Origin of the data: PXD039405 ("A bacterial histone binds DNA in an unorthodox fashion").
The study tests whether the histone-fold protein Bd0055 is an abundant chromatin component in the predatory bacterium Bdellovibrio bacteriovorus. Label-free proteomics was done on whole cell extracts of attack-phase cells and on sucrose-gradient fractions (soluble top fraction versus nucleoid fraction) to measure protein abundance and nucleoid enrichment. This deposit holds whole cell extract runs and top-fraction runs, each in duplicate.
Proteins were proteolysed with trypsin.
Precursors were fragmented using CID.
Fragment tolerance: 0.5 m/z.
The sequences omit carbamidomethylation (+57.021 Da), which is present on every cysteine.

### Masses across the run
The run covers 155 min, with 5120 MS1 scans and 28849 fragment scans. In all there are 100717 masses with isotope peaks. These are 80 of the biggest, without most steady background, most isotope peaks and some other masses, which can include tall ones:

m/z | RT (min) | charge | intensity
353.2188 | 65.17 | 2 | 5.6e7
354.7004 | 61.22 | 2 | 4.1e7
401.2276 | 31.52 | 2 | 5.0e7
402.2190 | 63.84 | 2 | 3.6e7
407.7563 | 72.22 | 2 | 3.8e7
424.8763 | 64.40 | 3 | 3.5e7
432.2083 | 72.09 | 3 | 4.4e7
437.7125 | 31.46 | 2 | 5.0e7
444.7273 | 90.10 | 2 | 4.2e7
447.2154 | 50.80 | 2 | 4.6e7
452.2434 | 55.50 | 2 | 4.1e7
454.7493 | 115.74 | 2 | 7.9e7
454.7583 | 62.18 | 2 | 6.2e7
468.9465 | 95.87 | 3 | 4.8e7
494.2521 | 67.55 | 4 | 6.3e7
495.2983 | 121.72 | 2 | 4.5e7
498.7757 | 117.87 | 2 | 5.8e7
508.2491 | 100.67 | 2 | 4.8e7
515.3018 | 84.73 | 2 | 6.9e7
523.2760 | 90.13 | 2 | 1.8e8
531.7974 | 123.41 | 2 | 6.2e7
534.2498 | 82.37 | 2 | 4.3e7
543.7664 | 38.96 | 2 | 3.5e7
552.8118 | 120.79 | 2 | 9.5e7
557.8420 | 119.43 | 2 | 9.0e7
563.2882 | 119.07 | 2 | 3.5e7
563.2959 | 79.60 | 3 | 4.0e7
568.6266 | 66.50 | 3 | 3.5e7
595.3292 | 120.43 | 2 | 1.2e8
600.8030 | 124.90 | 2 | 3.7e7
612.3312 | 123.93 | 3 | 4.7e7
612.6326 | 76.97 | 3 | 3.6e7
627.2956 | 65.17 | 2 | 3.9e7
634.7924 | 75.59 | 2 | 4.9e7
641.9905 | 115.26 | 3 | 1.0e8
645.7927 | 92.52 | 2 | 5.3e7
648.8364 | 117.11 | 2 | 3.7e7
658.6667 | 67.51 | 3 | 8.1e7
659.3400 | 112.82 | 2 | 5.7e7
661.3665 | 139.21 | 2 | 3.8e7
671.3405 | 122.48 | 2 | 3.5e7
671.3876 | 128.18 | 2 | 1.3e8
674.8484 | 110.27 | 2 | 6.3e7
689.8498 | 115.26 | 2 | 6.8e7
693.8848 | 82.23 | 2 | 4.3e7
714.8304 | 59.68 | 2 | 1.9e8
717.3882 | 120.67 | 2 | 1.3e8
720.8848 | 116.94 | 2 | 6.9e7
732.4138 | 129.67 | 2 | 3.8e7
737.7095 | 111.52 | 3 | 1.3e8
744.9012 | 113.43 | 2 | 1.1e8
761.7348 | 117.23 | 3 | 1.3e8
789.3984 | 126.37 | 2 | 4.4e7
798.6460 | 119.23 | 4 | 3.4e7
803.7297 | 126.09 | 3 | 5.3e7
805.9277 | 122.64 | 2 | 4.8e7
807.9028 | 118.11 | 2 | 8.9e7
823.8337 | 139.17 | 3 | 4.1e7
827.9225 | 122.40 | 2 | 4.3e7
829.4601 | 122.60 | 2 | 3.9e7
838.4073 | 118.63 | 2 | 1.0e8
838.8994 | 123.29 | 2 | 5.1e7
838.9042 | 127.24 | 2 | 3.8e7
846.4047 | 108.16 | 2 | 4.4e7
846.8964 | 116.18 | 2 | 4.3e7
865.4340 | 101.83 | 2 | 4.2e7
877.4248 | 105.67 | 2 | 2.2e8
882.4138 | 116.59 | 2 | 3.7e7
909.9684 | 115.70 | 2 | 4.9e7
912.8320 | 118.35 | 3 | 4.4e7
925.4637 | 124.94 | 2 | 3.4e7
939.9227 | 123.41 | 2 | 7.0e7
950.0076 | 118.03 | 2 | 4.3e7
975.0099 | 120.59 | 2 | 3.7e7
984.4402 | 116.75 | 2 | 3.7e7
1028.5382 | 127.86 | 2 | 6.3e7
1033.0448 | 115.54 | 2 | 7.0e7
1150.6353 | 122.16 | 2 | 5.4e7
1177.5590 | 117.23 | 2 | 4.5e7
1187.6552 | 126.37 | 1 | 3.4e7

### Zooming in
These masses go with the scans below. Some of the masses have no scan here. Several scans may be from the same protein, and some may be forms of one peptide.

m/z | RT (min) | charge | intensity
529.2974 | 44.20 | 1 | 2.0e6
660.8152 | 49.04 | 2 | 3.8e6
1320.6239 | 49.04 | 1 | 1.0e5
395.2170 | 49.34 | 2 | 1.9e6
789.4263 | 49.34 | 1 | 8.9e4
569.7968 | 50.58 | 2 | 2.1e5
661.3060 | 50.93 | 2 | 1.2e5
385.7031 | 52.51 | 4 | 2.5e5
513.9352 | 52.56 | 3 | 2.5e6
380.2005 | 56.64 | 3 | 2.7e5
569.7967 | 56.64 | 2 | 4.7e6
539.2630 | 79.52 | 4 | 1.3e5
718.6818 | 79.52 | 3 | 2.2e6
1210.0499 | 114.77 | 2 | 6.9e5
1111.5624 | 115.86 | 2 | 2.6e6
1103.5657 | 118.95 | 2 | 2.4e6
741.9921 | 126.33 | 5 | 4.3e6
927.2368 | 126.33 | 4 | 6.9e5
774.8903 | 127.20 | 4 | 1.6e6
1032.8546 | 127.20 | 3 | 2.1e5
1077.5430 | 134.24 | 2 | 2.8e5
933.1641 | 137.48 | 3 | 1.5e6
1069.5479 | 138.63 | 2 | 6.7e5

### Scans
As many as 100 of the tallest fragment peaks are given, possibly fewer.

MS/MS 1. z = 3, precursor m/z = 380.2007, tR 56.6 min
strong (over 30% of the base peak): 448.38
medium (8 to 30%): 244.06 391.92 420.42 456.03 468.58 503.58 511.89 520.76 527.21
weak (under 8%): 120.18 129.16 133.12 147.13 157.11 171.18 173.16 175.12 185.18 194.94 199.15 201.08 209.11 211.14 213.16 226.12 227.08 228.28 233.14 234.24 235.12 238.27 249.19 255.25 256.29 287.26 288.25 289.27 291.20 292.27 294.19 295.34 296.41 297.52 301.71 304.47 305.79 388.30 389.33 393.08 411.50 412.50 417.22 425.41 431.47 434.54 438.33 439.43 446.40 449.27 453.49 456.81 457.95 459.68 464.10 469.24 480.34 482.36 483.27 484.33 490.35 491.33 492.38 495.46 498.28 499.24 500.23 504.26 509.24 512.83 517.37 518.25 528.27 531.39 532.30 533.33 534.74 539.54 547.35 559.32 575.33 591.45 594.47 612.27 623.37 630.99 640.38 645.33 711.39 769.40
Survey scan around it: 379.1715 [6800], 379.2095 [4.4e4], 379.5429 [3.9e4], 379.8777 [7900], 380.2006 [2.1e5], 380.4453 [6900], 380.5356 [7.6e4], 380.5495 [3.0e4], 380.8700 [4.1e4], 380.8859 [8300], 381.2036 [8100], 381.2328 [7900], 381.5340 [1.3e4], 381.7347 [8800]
Candidates:
* DQLAAIADGHK (firm)
Source protein: Aconitate hydratase A (leuC, Q6MJJ3)
Marked peaks:
- 147.13: y1
- 456.03: y4
- 527.21: y5
- 711.39: y7
- 391.92: y8^2
- 448.38: y9^2
- 244.06: b2
- 503.58: y10-H2O^2 or y10-NH3^2
- 528.27: y5 iso1

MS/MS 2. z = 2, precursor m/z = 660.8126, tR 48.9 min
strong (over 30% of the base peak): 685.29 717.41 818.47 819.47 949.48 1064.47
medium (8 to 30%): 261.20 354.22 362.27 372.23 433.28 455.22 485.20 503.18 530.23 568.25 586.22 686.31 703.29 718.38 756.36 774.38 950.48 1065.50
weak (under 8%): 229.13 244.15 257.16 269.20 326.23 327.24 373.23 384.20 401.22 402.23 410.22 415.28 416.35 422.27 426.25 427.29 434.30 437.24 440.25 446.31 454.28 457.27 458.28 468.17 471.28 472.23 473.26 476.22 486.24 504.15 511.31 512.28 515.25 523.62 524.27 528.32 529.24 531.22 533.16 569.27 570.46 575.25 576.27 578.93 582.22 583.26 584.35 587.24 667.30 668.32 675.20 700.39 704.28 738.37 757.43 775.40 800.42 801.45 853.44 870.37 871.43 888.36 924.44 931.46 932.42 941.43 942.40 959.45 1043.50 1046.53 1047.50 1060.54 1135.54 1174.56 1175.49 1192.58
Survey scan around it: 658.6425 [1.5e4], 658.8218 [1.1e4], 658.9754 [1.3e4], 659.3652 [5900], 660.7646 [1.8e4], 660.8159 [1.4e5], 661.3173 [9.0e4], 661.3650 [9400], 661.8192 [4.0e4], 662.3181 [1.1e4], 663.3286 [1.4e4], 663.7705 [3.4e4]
Candidates:
* GAGADMTVANATNK (firm)
Source protein: Aconitate hydratase A (leuC, Q6MJJ3)
Marked peaks:
- 261.20: y2
- 362.27: y3
- 433.28: y4
- 717.41: y7
- 818.47: y8
- 949.48: y9
- 1064.47: y10
- 1135.54: y11
- 568.25: y11^2
- 1192.58: y12
- 257.16: b4
- 372.23: b5
- 503.18: b6
- 703.29: b8
- 774.38: b9
- 888.36: b10
- 959.45: b11
- 1060.54: b12
- 244.15: y2-NH3
- 415.28: y4-H2O
- 530.23: y5-NH3
- 700.39: y7-NH3
- 800.42: y8-H2O
- 1046.53: y10-H2O
- 354.22: b5-H2O
- 485.20: b6-H2O
- 586.22: b7-H2O
- 685.29: b8-H2O
- 756.36: b9-H2O
- 870.37: b10-H2O
- 871.43: b10-NH3
- 941.43: b11-H2O
- 942.40: b11-NH3
- 1043.50: b12-NH3
- 229.13: a4
- 373.23: b5 iso1
- 434.30: y4 iso1
- 504.15: b6 iso1
- 531.22: y5-NH3 iso1
- 587.24: b7-H2O iso1
- 686.31: b8-H2O iso1
- 704.28: b8 iso1
- 718.38: y7 iso1
- 757.43: b9-H2O iso1
- 775.40: b9 iso1
- 819.47: y8 iso1
- 950.48: y9 iso1
- 1065.50: y10 iso1

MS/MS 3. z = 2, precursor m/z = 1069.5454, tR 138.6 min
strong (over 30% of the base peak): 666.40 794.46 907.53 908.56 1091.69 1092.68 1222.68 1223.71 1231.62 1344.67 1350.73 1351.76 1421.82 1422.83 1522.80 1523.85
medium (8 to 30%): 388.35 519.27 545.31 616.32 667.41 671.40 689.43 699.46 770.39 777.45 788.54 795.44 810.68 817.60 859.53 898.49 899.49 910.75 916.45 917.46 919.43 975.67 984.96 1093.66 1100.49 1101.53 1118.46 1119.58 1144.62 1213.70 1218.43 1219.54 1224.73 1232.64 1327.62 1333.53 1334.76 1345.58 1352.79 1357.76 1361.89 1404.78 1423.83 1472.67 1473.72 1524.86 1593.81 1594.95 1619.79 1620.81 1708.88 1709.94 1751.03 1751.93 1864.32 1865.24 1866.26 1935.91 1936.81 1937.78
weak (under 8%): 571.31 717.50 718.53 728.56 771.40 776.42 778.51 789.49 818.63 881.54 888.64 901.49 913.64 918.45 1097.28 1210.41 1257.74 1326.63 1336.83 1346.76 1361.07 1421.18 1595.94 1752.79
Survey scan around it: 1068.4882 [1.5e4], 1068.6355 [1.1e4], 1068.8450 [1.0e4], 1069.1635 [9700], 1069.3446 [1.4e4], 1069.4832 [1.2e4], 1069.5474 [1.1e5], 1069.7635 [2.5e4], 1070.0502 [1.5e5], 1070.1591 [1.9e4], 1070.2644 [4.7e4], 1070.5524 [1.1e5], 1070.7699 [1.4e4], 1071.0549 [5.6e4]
Candidates:
* VAMQDATAQMALLQFMLAGK (firm)
Source protein: Aconitate hydratase A (leuC, Q6MJJ3)
Marked peaks:
- 388.35: y4
- 519.27: y5
- 666.40: y6
- 794.46: y7
- 907.53: y8
- 1091.69: y10
- 1222.68: y11
- 1350.73: y12
- 1421.82: y13
- 1522.80: y14
- 1593.81: y15
- 1708.88: y16
- 545.31: b5
- 616.32: b6
- 717.50: b7
- 916.45: b9
- 1118.46: b11
- 1231.62: b12
- 1344.67: b13
- 1472.67: b14
- 1619.79: b15
- 776.42: y7-H2O
- 777.45: y7-NH3
- 1404.78: y13-NH3
- 975.67: y18-H2O^2
- 770.39: b8-H2O
- 898.49: b9-H2O
- 1100.49: b11-H2O
- 1101.53: b11-NH3
- 1326.63: b13-H2O
- 1327.62: b13-NH3
- 689.43: a7
- 788.54: y15-H2O^2 or b8
- 667.41: y6 iso1
- 778.51: y7-NH3 iso1
- 795.44: y7 iso1
- 908.56: y8 iso1
- 917.46: b9 iso1
- 1092.68: y10 iso1
- 1119.58: b11 iso1
- 1223.71: y11 iso1
- 1232.64: b12 iso1
- 1345.58: b13 iso1
- 1351.76: y12 iso1
- 1422.83: y13 iso1
- 1473.72: b14 iso1
- 1523.85: y14 iso1
- 1594.95: y15 iso1
- 1709.94: y16 iso1

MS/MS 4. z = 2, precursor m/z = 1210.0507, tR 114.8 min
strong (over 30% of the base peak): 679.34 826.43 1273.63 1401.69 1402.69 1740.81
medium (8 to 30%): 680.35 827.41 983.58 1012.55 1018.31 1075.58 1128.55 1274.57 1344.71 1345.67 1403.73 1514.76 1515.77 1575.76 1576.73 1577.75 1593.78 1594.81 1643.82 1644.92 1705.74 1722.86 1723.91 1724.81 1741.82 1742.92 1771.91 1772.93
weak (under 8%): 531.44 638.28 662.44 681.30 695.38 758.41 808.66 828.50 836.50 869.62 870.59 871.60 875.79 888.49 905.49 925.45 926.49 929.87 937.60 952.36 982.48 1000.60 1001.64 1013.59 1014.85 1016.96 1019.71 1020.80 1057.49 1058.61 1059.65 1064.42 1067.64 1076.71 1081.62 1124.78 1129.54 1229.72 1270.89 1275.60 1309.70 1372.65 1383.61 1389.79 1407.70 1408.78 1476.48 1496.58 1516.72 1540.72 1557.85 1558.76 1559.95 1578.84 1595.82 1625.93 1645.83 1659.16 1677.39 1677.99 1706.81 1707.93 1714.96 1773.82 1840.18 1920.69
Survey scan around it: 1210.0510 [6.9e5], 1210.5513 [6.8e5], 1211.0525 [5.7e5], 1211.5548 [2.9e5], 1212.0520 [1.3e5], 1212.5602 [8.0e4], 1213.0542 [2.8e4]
Candidates:
* ATITNM(ox)GAELGATCSVFPYDER (firm)
Source protein: Aconitate hydratase A (leuC, Q6MJJ3)
Marked peaks:
- 679.34: y5
- 826.43: y6
- 925.45: y7
- 1012.55: y8
- 1273.63: y10
- 1344.71: y11
- 1401.69: y12
- 1514.76: y13
- 1643.82: y14
- 1714.96: y15
- 1771.91: y16
- 1016.96: y18^2
- 1067.64: y19^2
- 905.49: b9
- 1075.58: b11
- 1407.70: b14
- 1593.78: b16
- 1740.81: b17
- 662.44: y5-NH3
- 1383.61: y12-H2O
- 758.41: b8-H2O
- 888.49: b9-NH3
- 1000.60: b10-H2O
- 1001.64: b10-NH3
- 1057.49: b11-H2O
- 1128.55: b12-H2O
- 1229.72: b13-H2O
- 1575.76: b16-H2O
- 1722.86: b17-H2O
- 680.35: y5 iso1
- 827.41: y6 iso1
- 926.49: y7 iso1
- 1013.59: y8 iso1
- 1076.71: b11 iso1
- 1274.57: y10 iso1
- 1345.67: y11 iso1
- 1402.69: y12 iso1
- 1408.78: b14 iso1
- 1515.77: y13 iso1
- 1594.81: b16 iso1
- 1644.92: y14 iso1
- 1723.91: b17-H2O iso1
- 1741.82: b17 iso1
- 1772.93: y16 iso1

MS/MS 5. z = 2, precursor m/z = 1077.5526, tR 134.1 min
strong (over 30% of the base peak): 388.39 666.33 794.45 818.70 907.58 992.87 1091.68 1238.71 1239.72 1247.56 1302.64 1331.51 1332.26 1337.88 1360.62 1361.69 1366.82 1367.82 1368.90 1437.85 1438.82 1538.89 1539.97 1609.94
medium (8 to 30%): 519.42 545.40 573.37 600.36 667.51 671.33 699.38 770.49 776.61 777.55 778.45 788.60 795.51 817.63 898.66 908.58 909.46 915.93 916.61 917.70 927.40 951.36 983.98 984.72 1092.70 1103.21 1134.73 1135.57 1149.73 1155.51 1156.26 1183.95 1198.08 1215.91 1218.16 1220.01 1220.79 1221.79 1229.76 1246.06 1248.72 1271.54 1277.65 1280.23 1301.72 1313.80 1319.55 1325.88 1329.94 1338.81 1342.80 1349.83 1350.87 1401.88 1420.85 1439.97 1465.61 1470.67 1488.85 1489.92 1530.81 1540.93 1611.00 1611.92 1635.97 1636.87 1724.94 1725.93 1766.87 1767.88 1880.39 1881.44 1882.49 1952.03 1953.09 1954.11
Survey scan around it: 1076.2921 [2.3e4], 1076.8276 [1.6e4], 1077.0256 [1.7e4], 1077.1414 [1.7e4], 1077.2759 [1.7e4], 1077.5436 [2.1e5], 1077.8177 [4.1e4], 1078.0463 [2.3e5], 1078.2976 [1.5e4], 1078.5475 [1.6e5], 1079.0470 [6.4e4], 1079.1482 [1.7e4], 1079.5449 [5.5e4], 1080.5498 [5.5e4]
Relative to scan 3, this peptide measures about 16.01 Da heavier. Recurring here: that scan's b5, b9, y4, y5, y6, y7, y8 and y10. Moved by the same mass: scan 3's b12 to 1247.56, b13 to 1360.62, b14 to 1488.85, b15 to 1635.97, y11 to 1238.71.
Candidates:
* VAMQDATAQM(ox)ALLQFMLAGK (good)
Source protein: Aconitate hydratase A (leuC, Q6MJJ3)
Marked peaks:
- 388.39: y4
- 519.42: y5
- 666.33: y6
- 794.45: y7
- 907.58: y8
- 1091.68: y10
- 1238.71: y11
- 1366.82: y12
- 1437.85: y13
- 1538.89: y14
- 1609.94: y15
- 1724.94: y16
- 992.87: y18^2
- 545.40: b5
- 916.61: b9
- 1247.56: b12
- 1360.62: b13
- 1488.85: b14
- 1635.97: b15
- 1766.87: b16
- 699.38: b7-H2O
- 1342.80: b13-H2O
- 1470.67: b14-H2O
- 667.51: y6 iso1
- 795.51: y7 iso1
- 908.58: y8 iso1
- 1092.70: y10 iso1
- 1239.72: y11 iso1
- 1248.72: b12 iso1
- 1361.69: b13 iso1
- 1367.82: y12 iso1
- 1438.82: y13 iso1
- 1489.92: b14 iso1
- 1539.97: y14 iso1
- 1611.00: y15 iso1
- 1636.87: b15 iso1
- 1725.93: y16 iso1

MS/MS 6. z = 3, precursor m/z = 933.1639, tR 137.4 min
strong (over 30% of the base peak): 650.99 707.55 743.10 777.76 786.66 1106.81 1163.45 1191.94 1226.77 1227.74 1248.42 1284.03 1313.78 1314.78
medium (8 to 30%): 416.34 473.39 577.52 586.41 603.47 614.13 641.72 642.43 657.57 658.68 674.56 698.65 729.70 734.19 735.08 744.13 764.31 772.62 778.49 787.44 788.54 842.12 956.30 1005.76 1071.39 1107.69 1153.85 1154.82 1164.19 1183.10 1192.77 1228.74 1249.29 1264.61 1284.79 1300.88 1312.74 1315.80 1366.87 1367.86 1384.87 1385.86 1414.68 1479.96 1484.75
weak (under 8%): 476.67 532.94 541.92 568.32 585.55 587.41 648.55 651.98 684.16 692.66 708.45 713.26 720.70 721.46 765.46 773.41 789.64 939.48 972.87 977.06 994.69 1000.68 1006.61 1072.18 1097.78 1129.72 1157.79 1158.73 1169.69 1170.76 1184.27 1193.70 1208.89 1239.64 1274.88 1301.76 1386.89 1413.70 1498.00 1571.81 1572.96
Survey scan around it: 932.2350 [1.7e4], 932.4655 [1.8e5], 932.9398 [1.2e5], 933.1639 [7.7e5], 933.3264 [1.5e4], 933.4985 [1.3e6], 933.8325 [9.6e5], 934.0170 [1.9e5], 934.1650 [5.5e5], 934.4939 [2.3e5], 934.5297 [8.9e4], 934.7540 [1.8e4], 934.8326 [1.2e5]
Candidates:
* ARNDANPETLAFIASPEIVMALGLAGR (firm)
Source protein: Aconitate hydratase A (leuC, Q6MJJ3)
Marked peaks:
- 416.34: y4
- 473.39: y5
- 586.41: y6
- 788.54: y8
- 1000.68: y10
- 1129.72: y11
- 1226.77: y12
- 614.13: y12^2
- 1313.78: y13
- 1384.87: y14
- 1498.00: y15
- 642.43: b6
- 541.92: b10^2
- 577.52: b11^2
- 650.99: b12^2
- 1413.70: b13
- 707.55: b13^2
- 1484.75: b14
- 743.10: b14^2
- 1571.81: b15
- 786.66: b15^2
- 956.30: b18^2
- 1005.76: b19^2
- 1071.39: b20^2
- 1106.81: b21^2
- 1163.45: b22^2
- 1191.94: b23^2
- 1248.42: b24^2
- 1284.03: b25^2
- 648.55: y13-H2O^2
- 1366.87: y14-H2O
- 1367.86: y14-NH3
- 1479.96: y15-H2O
- 698.65: b13-H2O^2
- 734.19: b14-H2O^2
- 777.76: b15-H2O^2
- 1097.78: b21-H2O^2
- 1274.88: b25-H2O^2
- 657.57: y7 or y13^2
- 587.41: y6 iso1
- 789.64: y8 iso1
- 1227.74: y12 iso1
- 1314.78: y13 iso1
- 1385.86: y14 iso1
- 1572.96: b15 iso1

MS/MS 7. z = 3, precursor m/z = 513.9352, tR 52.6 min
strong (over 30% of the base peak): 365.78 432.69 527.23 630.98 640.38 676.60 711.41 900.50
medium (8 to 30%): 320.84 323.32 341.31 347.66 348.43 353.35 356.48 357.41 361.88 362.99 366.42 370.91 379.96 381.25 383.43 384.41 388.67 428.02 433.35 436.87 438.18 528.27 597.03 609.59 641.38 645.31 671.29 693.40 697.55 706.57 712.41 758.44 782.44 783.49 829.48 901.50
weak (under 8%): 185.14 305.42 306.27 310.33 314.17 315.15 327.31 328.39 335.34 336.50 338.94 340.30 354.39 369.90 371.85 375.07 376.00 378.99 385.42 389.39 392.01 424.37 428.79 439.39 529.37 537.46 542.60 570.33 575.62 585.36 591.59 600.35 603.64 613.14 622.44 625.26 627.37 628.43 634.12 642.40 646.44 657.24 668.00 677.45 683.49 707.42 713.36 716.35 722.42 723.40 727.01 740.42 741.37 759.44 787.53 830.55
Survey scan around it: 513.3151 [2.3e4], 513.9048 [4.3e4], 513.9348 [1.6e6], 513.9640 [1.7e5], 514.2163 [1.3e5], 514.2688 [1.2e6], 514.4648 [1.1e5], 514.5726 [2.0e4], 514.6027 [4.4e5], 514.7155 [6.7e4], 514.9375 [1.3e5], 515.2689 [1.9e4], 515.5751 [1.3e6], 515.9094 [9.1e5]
Relative to scan 1, this peptide measures about 401.20 Da heavier. Recurring here: scan 1's y5 and y7. Shifted by that mass: that scan's b2 to 645.31 (b6 here).
Candidates:
* STGRDQLAAIADGHK (firm)
Source protein: Aconitate hydratase A (leuC, Q6MJJ3)
Marked peaks:
- 341.31: y3
- 527.23: y5
- 640.38: y6
- 320.84: y6^2
- 711.41: y7
- 356.48: y7^2
- 782.44: y8
- 432.69: y12^3
- 676.60: y13^2
- 727.01: y14^2
- 645.31: b6
- 323.32: b6^2
- 758.44: b7
- 379.96: b7^2
- 829.48: b8
- 900.50: b9
- 600.35: b12^2
- 697.55: b14^2
- 693.40: y7-H2O
- 627.37: b6-H2O
- 740.42: b7-H2O
- 370.91: b7-H2O^2
- 528.27: y5 iso1
- 641.38: y6 iso1
- 646.44: b6 iso1
- 712.41: y7 iso1
- 759.44: b7 iso1
- 783.49: y8 iso1
- 830.55: b8 iso1
- 901.50: b9 iso1

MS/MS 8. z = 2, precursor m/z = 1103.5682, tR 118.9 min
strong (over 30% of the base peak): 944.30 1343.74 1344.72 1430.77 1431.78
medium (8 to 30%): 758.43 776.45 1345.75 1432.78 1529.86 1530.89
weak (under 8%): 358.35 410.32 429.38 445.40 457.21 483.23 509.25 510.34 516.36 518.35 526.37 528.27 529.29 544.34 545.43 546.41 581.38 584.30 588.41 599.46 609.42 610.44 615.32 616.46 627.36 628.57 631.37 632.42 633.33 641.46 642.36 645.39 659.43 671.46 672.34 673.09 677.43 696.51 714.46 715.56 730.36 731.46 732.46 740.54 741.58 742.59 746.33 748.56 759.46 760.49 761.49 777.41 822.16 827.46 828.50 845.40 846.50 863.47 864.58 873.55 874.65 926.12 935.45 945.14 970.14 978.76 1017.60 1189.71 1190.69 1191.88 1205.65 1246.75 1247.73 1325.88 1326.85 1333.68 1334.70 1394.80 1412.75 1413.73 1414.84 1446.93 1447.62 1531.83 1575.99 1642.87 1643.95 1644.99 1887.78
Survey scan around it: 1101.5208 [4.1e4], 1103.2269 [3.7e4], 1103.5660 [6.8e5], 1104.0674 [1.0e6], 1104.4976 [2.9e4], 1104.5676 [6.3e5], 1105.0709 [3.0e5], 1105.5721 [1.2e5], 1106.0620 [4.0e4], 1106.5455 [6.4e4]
Candidates:
* MTSPFLVSPGSTQIQNTIER (firm)
Source protein: Aconitate hydratase A (leuC, Q6MJJ3)
Marked peaks:
- 518.35: y4
- 632.42: y5
- 760.49: y6
- 873.55: y7
- 1189.71: y10
- 1246.75: y11
- 1343.74: y12
- 1430.77: y13
- 1529.86: y14
- 1642.87: y15
- 944.30: y17^2
- 677.43: b6
- 776.45: b7
- 863.47: b8
- 1017.60: b10
- 1205.65: b12
- 1333.68: b13
- 1446.93: b14
- 1412.75: y13-H2O
- 1413.73: y13-NH3
- 659.43: b6-H2O
- 758.43: b7-H2O
- 845.40: b8-H2O
- 761.49: y6 iso1
- 777.41: b7 iso1
- 864.58: b8 iso1
- 874.65: y7 iso1
- 1190.69: y10 iso1
- 1247.73: y11 iso1
- 1344.72: y12 iso1
- 1414.84: y13-NH3 iso1
- 1431.78: y13 iso1
- 1530.89: y14 iso1
- 1643.95: y15 iso1

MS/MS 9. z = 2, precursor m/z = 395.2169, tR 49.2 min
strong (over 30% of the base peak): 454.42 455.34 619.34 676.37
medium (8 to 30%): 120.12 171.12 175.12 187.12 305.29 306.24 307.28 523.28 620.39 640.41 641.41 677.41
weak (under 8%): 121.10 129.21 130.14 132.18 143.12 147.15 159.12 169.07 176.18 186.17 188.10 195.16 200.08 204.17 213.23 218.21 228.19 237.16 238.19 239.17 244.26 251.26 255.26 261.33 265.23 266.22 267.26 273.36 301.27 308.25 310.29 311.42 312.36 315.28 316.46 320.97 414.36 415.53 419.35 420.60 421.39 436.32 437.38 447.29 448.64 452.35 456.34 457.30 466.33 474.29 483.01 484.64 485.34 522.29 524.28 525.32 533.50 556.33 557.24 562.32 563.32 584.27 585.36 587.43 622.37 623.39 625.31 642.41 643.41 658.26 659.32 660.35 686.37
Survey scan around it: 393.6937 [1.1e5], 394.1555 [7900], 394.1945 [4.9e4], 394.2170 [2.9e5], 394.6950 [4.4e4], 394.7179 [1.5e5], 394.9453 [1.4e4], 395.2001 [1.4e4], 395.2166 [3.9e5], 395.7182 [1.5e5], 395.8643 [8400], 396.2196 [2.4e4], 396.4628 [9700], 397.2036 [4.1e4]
Candidates:
* LGGWASAK (firm)
Source protein: Aconitate hydratase A (leuC, Q6MJJ3)
Marked peaks:
- 147.15: y1
- 218.21: y2
- 305.29: y3
- 562.32: y5
- 619.34: y6
- 676.37: y7
- 171.12: b2
- 228.19: b3
- 414.36: b4
- 485.34: b5
- 643.41: b7
- 129.21: y1-H2O
- 659.32: y7-NH3
- 143.12: a2
- 159.12: immonium W
- 415.53: b4 iso1
- 563.32: y5 iso1
- 620.39: y6 iso1
- 660.35: y7-NH3 iso1
- 677.41: y7 iso1

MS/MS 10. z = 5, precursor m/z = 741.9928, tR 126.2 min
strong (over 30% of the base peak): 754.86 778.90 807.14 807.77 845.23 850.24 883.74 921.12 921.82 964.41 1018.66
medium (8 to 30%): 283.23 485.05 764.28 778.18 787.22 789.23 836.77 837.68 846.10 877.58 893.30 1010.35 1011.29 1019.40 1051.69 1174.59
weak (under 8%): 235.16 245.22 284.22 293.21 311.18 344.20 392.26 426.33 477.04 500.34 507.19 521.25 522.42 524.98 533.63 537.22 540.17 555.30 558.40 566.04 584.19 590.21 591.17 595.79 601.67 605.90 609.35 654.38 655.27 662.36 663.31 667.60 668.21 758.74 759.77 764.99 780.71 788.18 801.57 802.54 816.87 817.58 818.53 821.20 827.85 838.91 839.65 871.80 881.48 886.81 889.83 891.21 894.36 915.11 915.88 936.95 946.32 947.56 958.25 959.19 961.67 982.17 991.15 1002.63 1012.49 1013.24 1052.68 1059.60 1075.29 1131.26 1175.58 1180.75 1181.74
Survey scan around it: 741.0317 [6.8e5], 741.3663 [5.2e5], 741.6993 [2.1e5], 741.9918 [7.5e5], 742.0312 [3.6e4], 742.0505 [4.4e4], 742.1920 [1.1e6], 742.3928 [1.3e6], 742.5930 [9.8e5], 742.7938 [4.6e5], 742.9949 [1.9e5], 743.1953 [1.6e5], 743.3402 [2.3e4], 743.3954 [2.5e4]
Candidates:
* YFDEVYEIDLSALEPHLVGPHTPDLARPISALK (firm)
Source protein: Aconitate hydratase A (leuC, Q6MJJ3)
Marked peaks:
- 485.05: y9^2
- 1180.75: y11
- 787.22: y15^2
- 836.77: y16^2
- 893.30: y17^2
- 1010.35: y19^2
- 754.86: y21^3
- 807.14: y23^3
- 845.23: y24^3
- 921.12: y26^3
- 1051.69: y29^3
- 311.18: b2
- 555.30: b4
- 654.38: b5
- 946.32: b7
- 1174.59: b9
- 283.23: a2
- 789.23: a6
- 778.18: y22^3 or y15-H2O^2
- 655.27: b5 iso1
- 1175.58: b9 iso1

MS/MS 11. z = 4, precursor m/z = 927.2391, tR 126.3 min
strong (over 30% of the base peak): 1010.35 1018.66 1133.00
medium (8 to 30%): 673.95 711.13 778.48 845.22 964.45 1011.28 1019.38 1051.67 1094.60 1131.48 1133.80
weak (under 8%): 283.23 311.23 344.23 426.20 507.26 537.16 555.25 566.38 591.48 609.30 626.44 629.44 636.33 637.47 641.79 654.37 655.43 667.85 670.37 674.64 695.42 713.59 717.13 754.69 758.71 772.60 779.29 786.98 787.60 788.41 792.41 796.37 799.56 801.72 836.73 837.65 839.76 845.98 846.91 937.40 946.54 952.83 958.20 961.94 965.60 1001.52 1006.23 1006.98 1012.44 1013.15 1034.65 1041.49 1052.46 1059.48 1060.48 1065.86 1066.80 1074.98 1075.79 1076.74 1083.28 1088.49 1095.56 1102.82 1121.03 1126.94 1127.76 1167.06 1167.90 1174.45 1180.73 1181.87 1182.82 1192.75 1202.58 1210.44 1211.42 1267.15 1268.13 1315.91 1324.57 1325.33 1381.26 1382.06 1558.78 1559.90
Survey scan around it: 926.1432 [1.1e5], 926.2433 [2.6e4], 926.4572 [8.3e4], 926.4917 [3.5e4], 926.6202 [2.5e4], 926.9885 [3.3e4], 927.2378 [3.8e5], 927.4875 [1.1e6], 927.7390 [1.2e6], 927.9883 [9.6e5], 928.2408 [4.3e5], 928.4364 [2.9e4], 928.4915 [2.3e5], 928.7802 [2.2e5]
The same neutral mass as scan 10, at another charge and at about the same time. The peaks in common include that scan's b4, b5, y11, y15^2, y16^2, y19^2, y24^3 and y29^3.
Candidates:
* YFDEVYEIDLSALEPHLVGPHTPDLARPISALK (firm)
Source protein: Aconitate hydratase A (leuC, Q6MJJ3)
Marked peaks:
- 1180.73: y11
- 786.98: y15^2
- 836.73: y16^2
- 1010.35: y19^2
- 673.95: y19^3
- 1131.48: y21^2
- 778.48: y22^3
- 1210.44: y23^2
- 845.22: y24^3
- 1324.57: y25^2
- 1051.67: y29^3
- 1094.60: y30^3
- 1133.00: y31^3
- 555.25: b4
- 654.37: b5
- 1059.48: b8
- 636.33: b5-H2O
- 283.23: a2
- 711.13: y20-H2O^3 or y20-NH3^3
- 655.43: b5 iso1
- 1060.48: b8 iso1
- 1181.87: y11 iso1

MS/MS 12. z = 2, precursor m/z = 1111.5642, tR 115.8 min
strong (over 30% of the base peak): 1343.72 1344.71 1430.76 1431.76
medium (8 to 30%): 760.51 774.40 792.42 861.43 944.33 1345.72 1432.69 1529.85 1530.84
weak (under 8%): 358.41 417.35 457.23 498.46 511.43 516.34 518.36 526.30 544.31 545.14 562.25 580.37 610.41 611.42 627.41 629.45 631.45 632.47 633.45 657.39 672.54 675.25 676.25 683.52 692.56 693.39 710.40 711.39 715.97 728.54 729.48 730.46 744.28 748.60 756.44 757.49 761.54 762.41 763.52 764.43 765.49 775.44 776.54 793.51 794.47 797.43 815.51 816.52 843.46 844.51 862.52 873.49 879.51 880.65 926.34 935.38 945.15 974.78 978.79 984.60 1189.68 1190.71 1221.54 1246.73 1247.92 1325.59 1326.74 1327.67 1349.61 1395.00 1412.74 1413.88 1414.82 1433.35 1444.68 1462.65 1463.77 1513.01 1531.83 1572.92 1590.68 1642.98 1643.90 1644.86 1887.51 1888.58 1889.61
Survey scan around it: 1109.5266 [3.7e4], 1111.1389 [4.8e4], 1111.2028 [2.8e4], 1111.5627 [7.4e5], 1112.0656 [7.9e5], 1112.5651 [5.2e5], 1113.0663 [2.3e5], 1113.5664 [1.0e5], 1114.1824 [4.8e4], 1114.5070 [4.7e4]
Against scan 8, the neutral mass is about 15.99 Da heavier. The peaks in common include that scan's y7, y10, y11, y12, y13, y14, y15 and y17^2. Shifted by that mass: scan 8's b6 to 693.39, b7 to 792.42, b8 to 879.51, b14 to 1462.65.
Candidates:
* M(ox)TSPFLVSPGSTQIQNTIER (firm)
Source protein: Aconitate hydratase A (leuC, Q6MJJ3)
Marked peaks:
- 417.35: y3
- 518.36: y4
- 632.47: y5
- 760.51: y6
- 873.49: y7
- 1189.68: y10
- 1246.73: y11
- 1343.72: y12
- 1430.76: y13
- 1529.85: y14
- 1642.98: y15
- 944.33: y17^2
- 693.39: b6
- 792.42: b7
- 879.51: b8
- 1462.65: b14
- 1326.74: y12-NH3
- 1412.74: y13-H2O
- 1413.88: y13-NH3
- 756.44: y14-H2O^2
- 774.40: b7-H2O
- 861.43: b8-H2O
- 633.45: y5 iso1
- 761.54: y6 iso1
- 793.51: b7 iso1
- 862.52: b8-H2O iso1
- 880.65: b8 iso1
- 1247.92: y11 iso1
- 1327.67: y12-NH3 iso1
- 1344.71: y12 iso1
- 1414.82: y13-NH3 iso1
- 1431.76: y13 iso1
- 1463.77: b14 iso1
- 1530.84: y14 iso1
- 1643.90: y15 iso1

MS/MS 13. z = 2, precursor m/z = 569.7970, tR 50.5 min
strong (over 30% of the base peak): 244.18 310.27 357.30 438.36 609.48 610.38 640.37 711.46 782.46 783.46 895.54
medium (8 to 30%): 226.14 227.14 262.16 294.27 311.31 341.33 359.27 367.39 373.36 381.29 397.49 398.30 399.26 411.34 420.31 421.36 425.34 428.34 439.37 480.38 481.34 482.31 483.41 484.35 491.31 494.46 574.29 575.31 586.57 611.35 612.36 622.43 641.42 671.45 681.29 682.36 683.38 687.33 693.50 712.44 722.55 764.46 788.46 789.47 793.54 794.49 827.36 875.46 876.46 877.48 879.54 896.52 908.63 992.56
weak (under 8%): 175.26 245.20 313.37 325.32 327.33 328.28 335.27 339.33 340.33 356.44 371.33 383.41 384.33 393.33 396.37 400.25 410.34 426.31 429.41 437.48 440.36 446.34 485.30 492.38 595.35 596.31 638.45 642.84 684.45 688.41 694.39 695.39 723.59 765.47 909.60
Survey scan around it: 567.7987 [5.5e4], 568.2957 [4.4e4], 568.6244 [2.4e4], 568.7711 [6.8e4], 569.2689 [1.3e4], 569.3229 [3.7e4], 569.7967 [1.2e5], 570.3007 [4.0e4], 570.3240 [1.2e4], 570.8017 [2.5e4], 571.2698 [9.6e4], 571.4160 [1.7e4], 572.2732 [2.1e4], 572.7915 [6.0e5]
Compared with scan 7, this peptide measures about 401.20 Da lighter. Recurring here: scan 7's y3, y6, y7, y7^2 and y8. Shifted by that mass: that scan's b6 to 244.18 (b2 here), b7 to 357.30 (b3 here), b8 to 428.34 (b4 here).
Candidates:
* DQLAAIADGHK (firm)
Source protein: Aconitate hydratase A (leuC, Q6MJJ3)
Marked peaks:
- 341.33: y3
- 640.37: y6
- 711.46: y7
- 356.44: y7^2
- 782.46: y8
- 895.54: y9
- 244.18: b2
- 357.30: b3
- 428.34: b4
- 612.36: b6
- 683.38: b7
- 992.56: b10
- 622.43: y6-H2O
- 764.46: y8-H2O
- 226.14: b2-H2O
- 339.33: b3-H2O
- 340.33: b3-NH3
- 410.34: b4-H2O
- 411.34: b4-NH3
- 481.34: b5-H2O
- 595.35: b6-NH3
- 429.41: b4 iso1
- 641.42: y6 iso1
- 684.45: b7 iso1
- 712.44: y7 iso1
- 783.46: y8 iso1
- 896.52: y9 iso1

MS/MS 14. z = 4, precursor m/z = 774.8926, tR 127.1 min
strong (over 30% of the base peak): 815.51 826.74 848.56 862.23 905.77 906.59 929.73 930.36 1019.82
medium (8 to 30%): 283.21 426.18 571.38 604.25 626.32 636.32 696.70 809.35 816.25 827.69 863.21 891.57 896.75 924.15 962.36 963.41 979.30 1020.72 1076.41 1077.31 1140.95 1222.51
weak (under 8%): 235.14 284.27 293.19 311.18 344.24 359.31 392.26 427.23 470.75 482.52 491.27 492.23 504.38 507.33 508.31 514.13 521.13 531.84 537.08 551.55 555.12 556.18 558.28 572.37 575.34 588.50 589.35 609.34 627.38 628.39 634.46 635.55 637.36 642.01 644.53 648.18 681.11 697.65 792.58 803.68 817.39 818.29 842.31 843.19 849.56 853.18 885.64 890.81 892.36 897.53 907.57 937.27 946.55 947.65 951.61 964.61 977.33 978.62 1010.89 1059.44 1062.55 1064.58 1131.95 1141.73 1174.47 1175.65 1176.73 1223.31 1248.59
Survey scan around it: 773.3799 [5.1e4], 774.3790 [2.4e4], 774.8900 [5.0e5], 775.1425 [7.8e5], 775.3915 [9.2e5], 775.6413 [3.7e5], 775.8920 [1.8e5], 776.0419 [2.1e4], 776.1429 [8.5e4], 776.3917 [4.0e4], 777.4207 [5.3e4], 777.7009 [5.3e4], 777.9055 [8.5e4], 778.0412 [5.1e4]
Relative to scan 11, the neutral mass is about 609.39 Da lighter. The peaks in common include scan 11's b4 and b8. Shifted by that mass, divided by the ion's charge: that scan's y11 to 571.38 (y5 here), y21^2 to 826.74 (y15^2 here), y23^2 to 905.77 (y17^2 here), y25^2 to 1019.82 (y19^2 here), y29^3 to 848.56 (y23^3 here).
Candidates:
* YFDEVYEIDLSALEPHLVGPHTPDLAR (firm)
Source protein: Aconitate hydratase A (leuC, Q6MJJ3)
Marked peaks:
- 359.31: y3
- 571.38: y5
- 809.35: y7
- 1062.55: y10
- 1175.65: y11
- 826.74: y15^2
- 862.23: y16^2
- 905.77: y17^2
- 604.25: y17^3
- 962.36: y18^2
- 1019.82: y19^2
- 1076.41: y20^2
- 1140.95: y21^2
- 1222.51: y22^2
- 815.51: y22^3
- 848.56: y23^3
- 929.73: y25^3
- 311.18: b2
- 426.18: b3
- 555.12: b4
- 1059.44: b8
- 1174.47: b9
- 896.75: y17-H2O^2
- 636.32: b5-H2O
- 283.21: a2
- 626.32: a5
- 427.23: b3 iso1
- 572.37: y5 iso1
- 637.36: b5-H2O iso1
- 1176.73: y11 iso1

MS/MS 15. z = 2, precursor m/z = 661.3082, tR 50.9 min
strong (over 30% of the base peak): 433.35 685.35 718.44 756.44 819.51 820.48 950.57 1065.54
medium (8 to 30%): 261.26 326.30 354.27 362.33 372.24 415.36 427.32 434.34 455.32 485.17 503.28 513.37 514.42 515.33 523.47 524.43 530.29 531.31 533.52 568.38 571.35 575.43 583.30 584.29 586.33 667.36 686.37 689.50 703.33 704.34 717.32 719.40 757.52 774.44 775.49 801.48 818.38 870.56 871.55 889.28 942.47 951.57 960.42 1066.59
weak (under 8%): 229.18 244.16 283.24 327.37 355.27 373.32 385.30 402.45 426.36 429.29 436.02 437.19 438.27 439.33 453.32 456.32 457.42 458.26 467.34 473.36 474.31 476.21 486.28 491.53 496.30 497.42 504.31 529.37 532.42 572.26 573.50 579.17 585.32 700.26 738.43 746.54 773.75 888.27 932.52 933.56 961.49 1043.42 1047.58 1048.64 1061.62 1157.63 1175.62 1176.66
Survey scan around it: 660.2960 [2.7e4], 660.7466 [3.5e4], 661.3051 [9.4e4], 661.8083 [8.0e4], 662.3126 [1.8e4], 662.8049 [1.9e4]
Against scan 2, this peptide measures about 0.99 Da heavier. The peaks in common include scan 2's b5, b6, b8, b9, y2, y3 and y4.
Candidates:
* GAGADMTVAN(deam)ATNK (firm)
Source protein: Aconitate hydratase A (leuC, Q6MJJ3)
Marked peaks:
- 261.26: y2
- 362.33: y3
- 433.35: y4
- 718.44: y7
- 819.51: y8
- 950.57: y9
- 1065.54: y10
- 533.52: y10^2
- 372.24: b5
- 503.28: b6
- 703.33: b8
- 774.44: b9
- 960.42: b11
- 1061.62: b12
- 244.16: y2-NH3
- 415.36: y4-H2O
- 530.29: y5-H2O
- 531.31: y5-NH3
- 801.48: y8-H2O
- 1047.58: y10-H2O
- 354.27: b5-H2O
- 485.17: b6-H2O
- 586.33: b7-H2O
- 685.35: b8-H2O
- 756.44: b9-H2O
- 942.47: b11-H2O
- 1157.63: b13-H2O
- 229.18: a4
- 373.32: b5 iso1
- 434.34: y4 iso1
- 504.31: b6 iso1
- 532.42: y5-NH3 iso1
- 686.37: b8-H2O iso1
- 704.34: b8 iso1
- 719.40: y7 iso1
- 757.52: b9-H2O iso1
- 775.49: b9 iso1
- 820.48: y8 iso1
- 951.57: y9 iso1
- 961.49: b11 iso1
- 1066.59: y10 iso1

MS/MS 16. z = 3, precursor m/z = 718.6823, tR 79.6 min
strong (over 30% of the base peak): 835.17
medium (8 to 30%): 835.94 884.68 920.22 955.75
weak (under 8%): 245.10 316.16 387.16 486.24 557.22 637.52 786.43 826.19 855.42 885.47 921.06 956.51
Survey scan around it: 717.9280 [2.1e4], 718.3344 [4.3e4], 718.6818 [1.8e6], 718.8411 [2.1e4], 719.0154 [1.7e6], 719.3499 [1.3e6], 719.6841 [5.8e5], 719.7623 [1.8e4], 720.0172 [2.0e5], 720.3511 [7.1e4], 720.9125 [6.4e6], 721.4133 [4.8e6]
Candidates:
* DEAAVPSTVHCDHLIQAYK (good)
Source protein: Aconitate hydratase A (leuC, Q6MJJ3)
Marked peaks:
- 835.17: y14^2
- 557.22: y14^3
- 884.68: y15^2
- 920.22: y16^2
- 955.75: y17^2
- 637.52: y17^3
- 245.10: b2
- 316.16: b3
- 387.16: b4
- 486.24: b5

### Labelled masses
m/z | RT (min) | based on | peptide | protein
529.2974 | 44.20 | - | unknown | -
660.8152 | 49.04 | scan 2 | GAGADMTVANATNK | leuC
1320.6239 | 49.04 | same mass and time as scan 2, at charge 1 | GAGADMTVANATNK | leuC
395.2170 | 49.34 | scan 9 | LGGWASAK | leuC
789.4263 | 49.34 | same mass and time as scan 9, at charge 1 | LGGWASAK | leuC
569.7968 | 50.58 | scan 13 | DQLAAIADGHK | leuC
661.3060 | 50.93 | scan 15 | GAGADMTVAN(deam)ATNK | leuC
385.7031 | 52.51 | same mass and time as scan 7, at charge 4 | STGRDQLAAIADGHK | leuC
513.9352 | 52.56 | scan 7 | STGRDQLAAIADGHK | leuC
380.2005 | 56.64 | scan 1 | DQLAAIADGHK | leuC
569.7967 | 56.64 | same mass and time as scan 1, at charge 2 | DQLAAIADGHK | leuC
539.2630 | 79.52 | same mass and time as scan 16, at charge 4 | DEAAVPSTVHCDHLIQAYK | leuC
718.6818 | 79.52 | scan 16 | DEAAVPSTVHCDHLIQAYK | leuC
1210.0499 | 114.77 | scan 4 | ATITNM(ox)GAELGATCSVFPYDER | leuC
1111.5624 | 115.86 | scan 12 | M(ox)TSPFLVSPGSTQIQNTIER | leuC
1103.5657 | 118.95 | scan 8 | MTSPFLVSPGSTQIQNTIER | leuC
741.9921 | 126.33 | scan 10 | YFDEVYEIDLSALEPHLVGPHTPDLARPISALK | leuC
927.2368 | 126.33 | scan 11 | YFDEVYEIDLSALEPHLVGPHTPDLARPISALK | leuC
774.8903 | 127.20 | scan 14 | YFDEVYEIDLSALEPHLVGPHTPDLAR | leuC
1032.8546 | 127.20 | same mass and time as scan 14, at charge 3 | YFDEVYEIDLSALEPHLVGPHTPDLAR | leuC
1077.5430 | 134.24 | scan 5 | VAMQDATAQM(ox)ALLQFMLAGK | leuC
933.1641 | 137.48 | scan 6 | ARNDANPETLAFIASPEIVMALGLAGR | leuC
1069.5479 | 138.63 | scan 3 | VAMQDATAQMALLQFMLAGK | leuC

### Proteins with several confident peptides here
- Scans 1, 2, 3, 4, 5, 6, 7, 8, 9, 10, 11, 12, 13, 14, 15 and 16: 11 peptides of Aconitate hydratase A (leuC, Q6MJJ3). These scans cover residues 67-119, 209-216, 252-273, 280-294, 310-342, 387-406 and 455-481 of its 752 residues.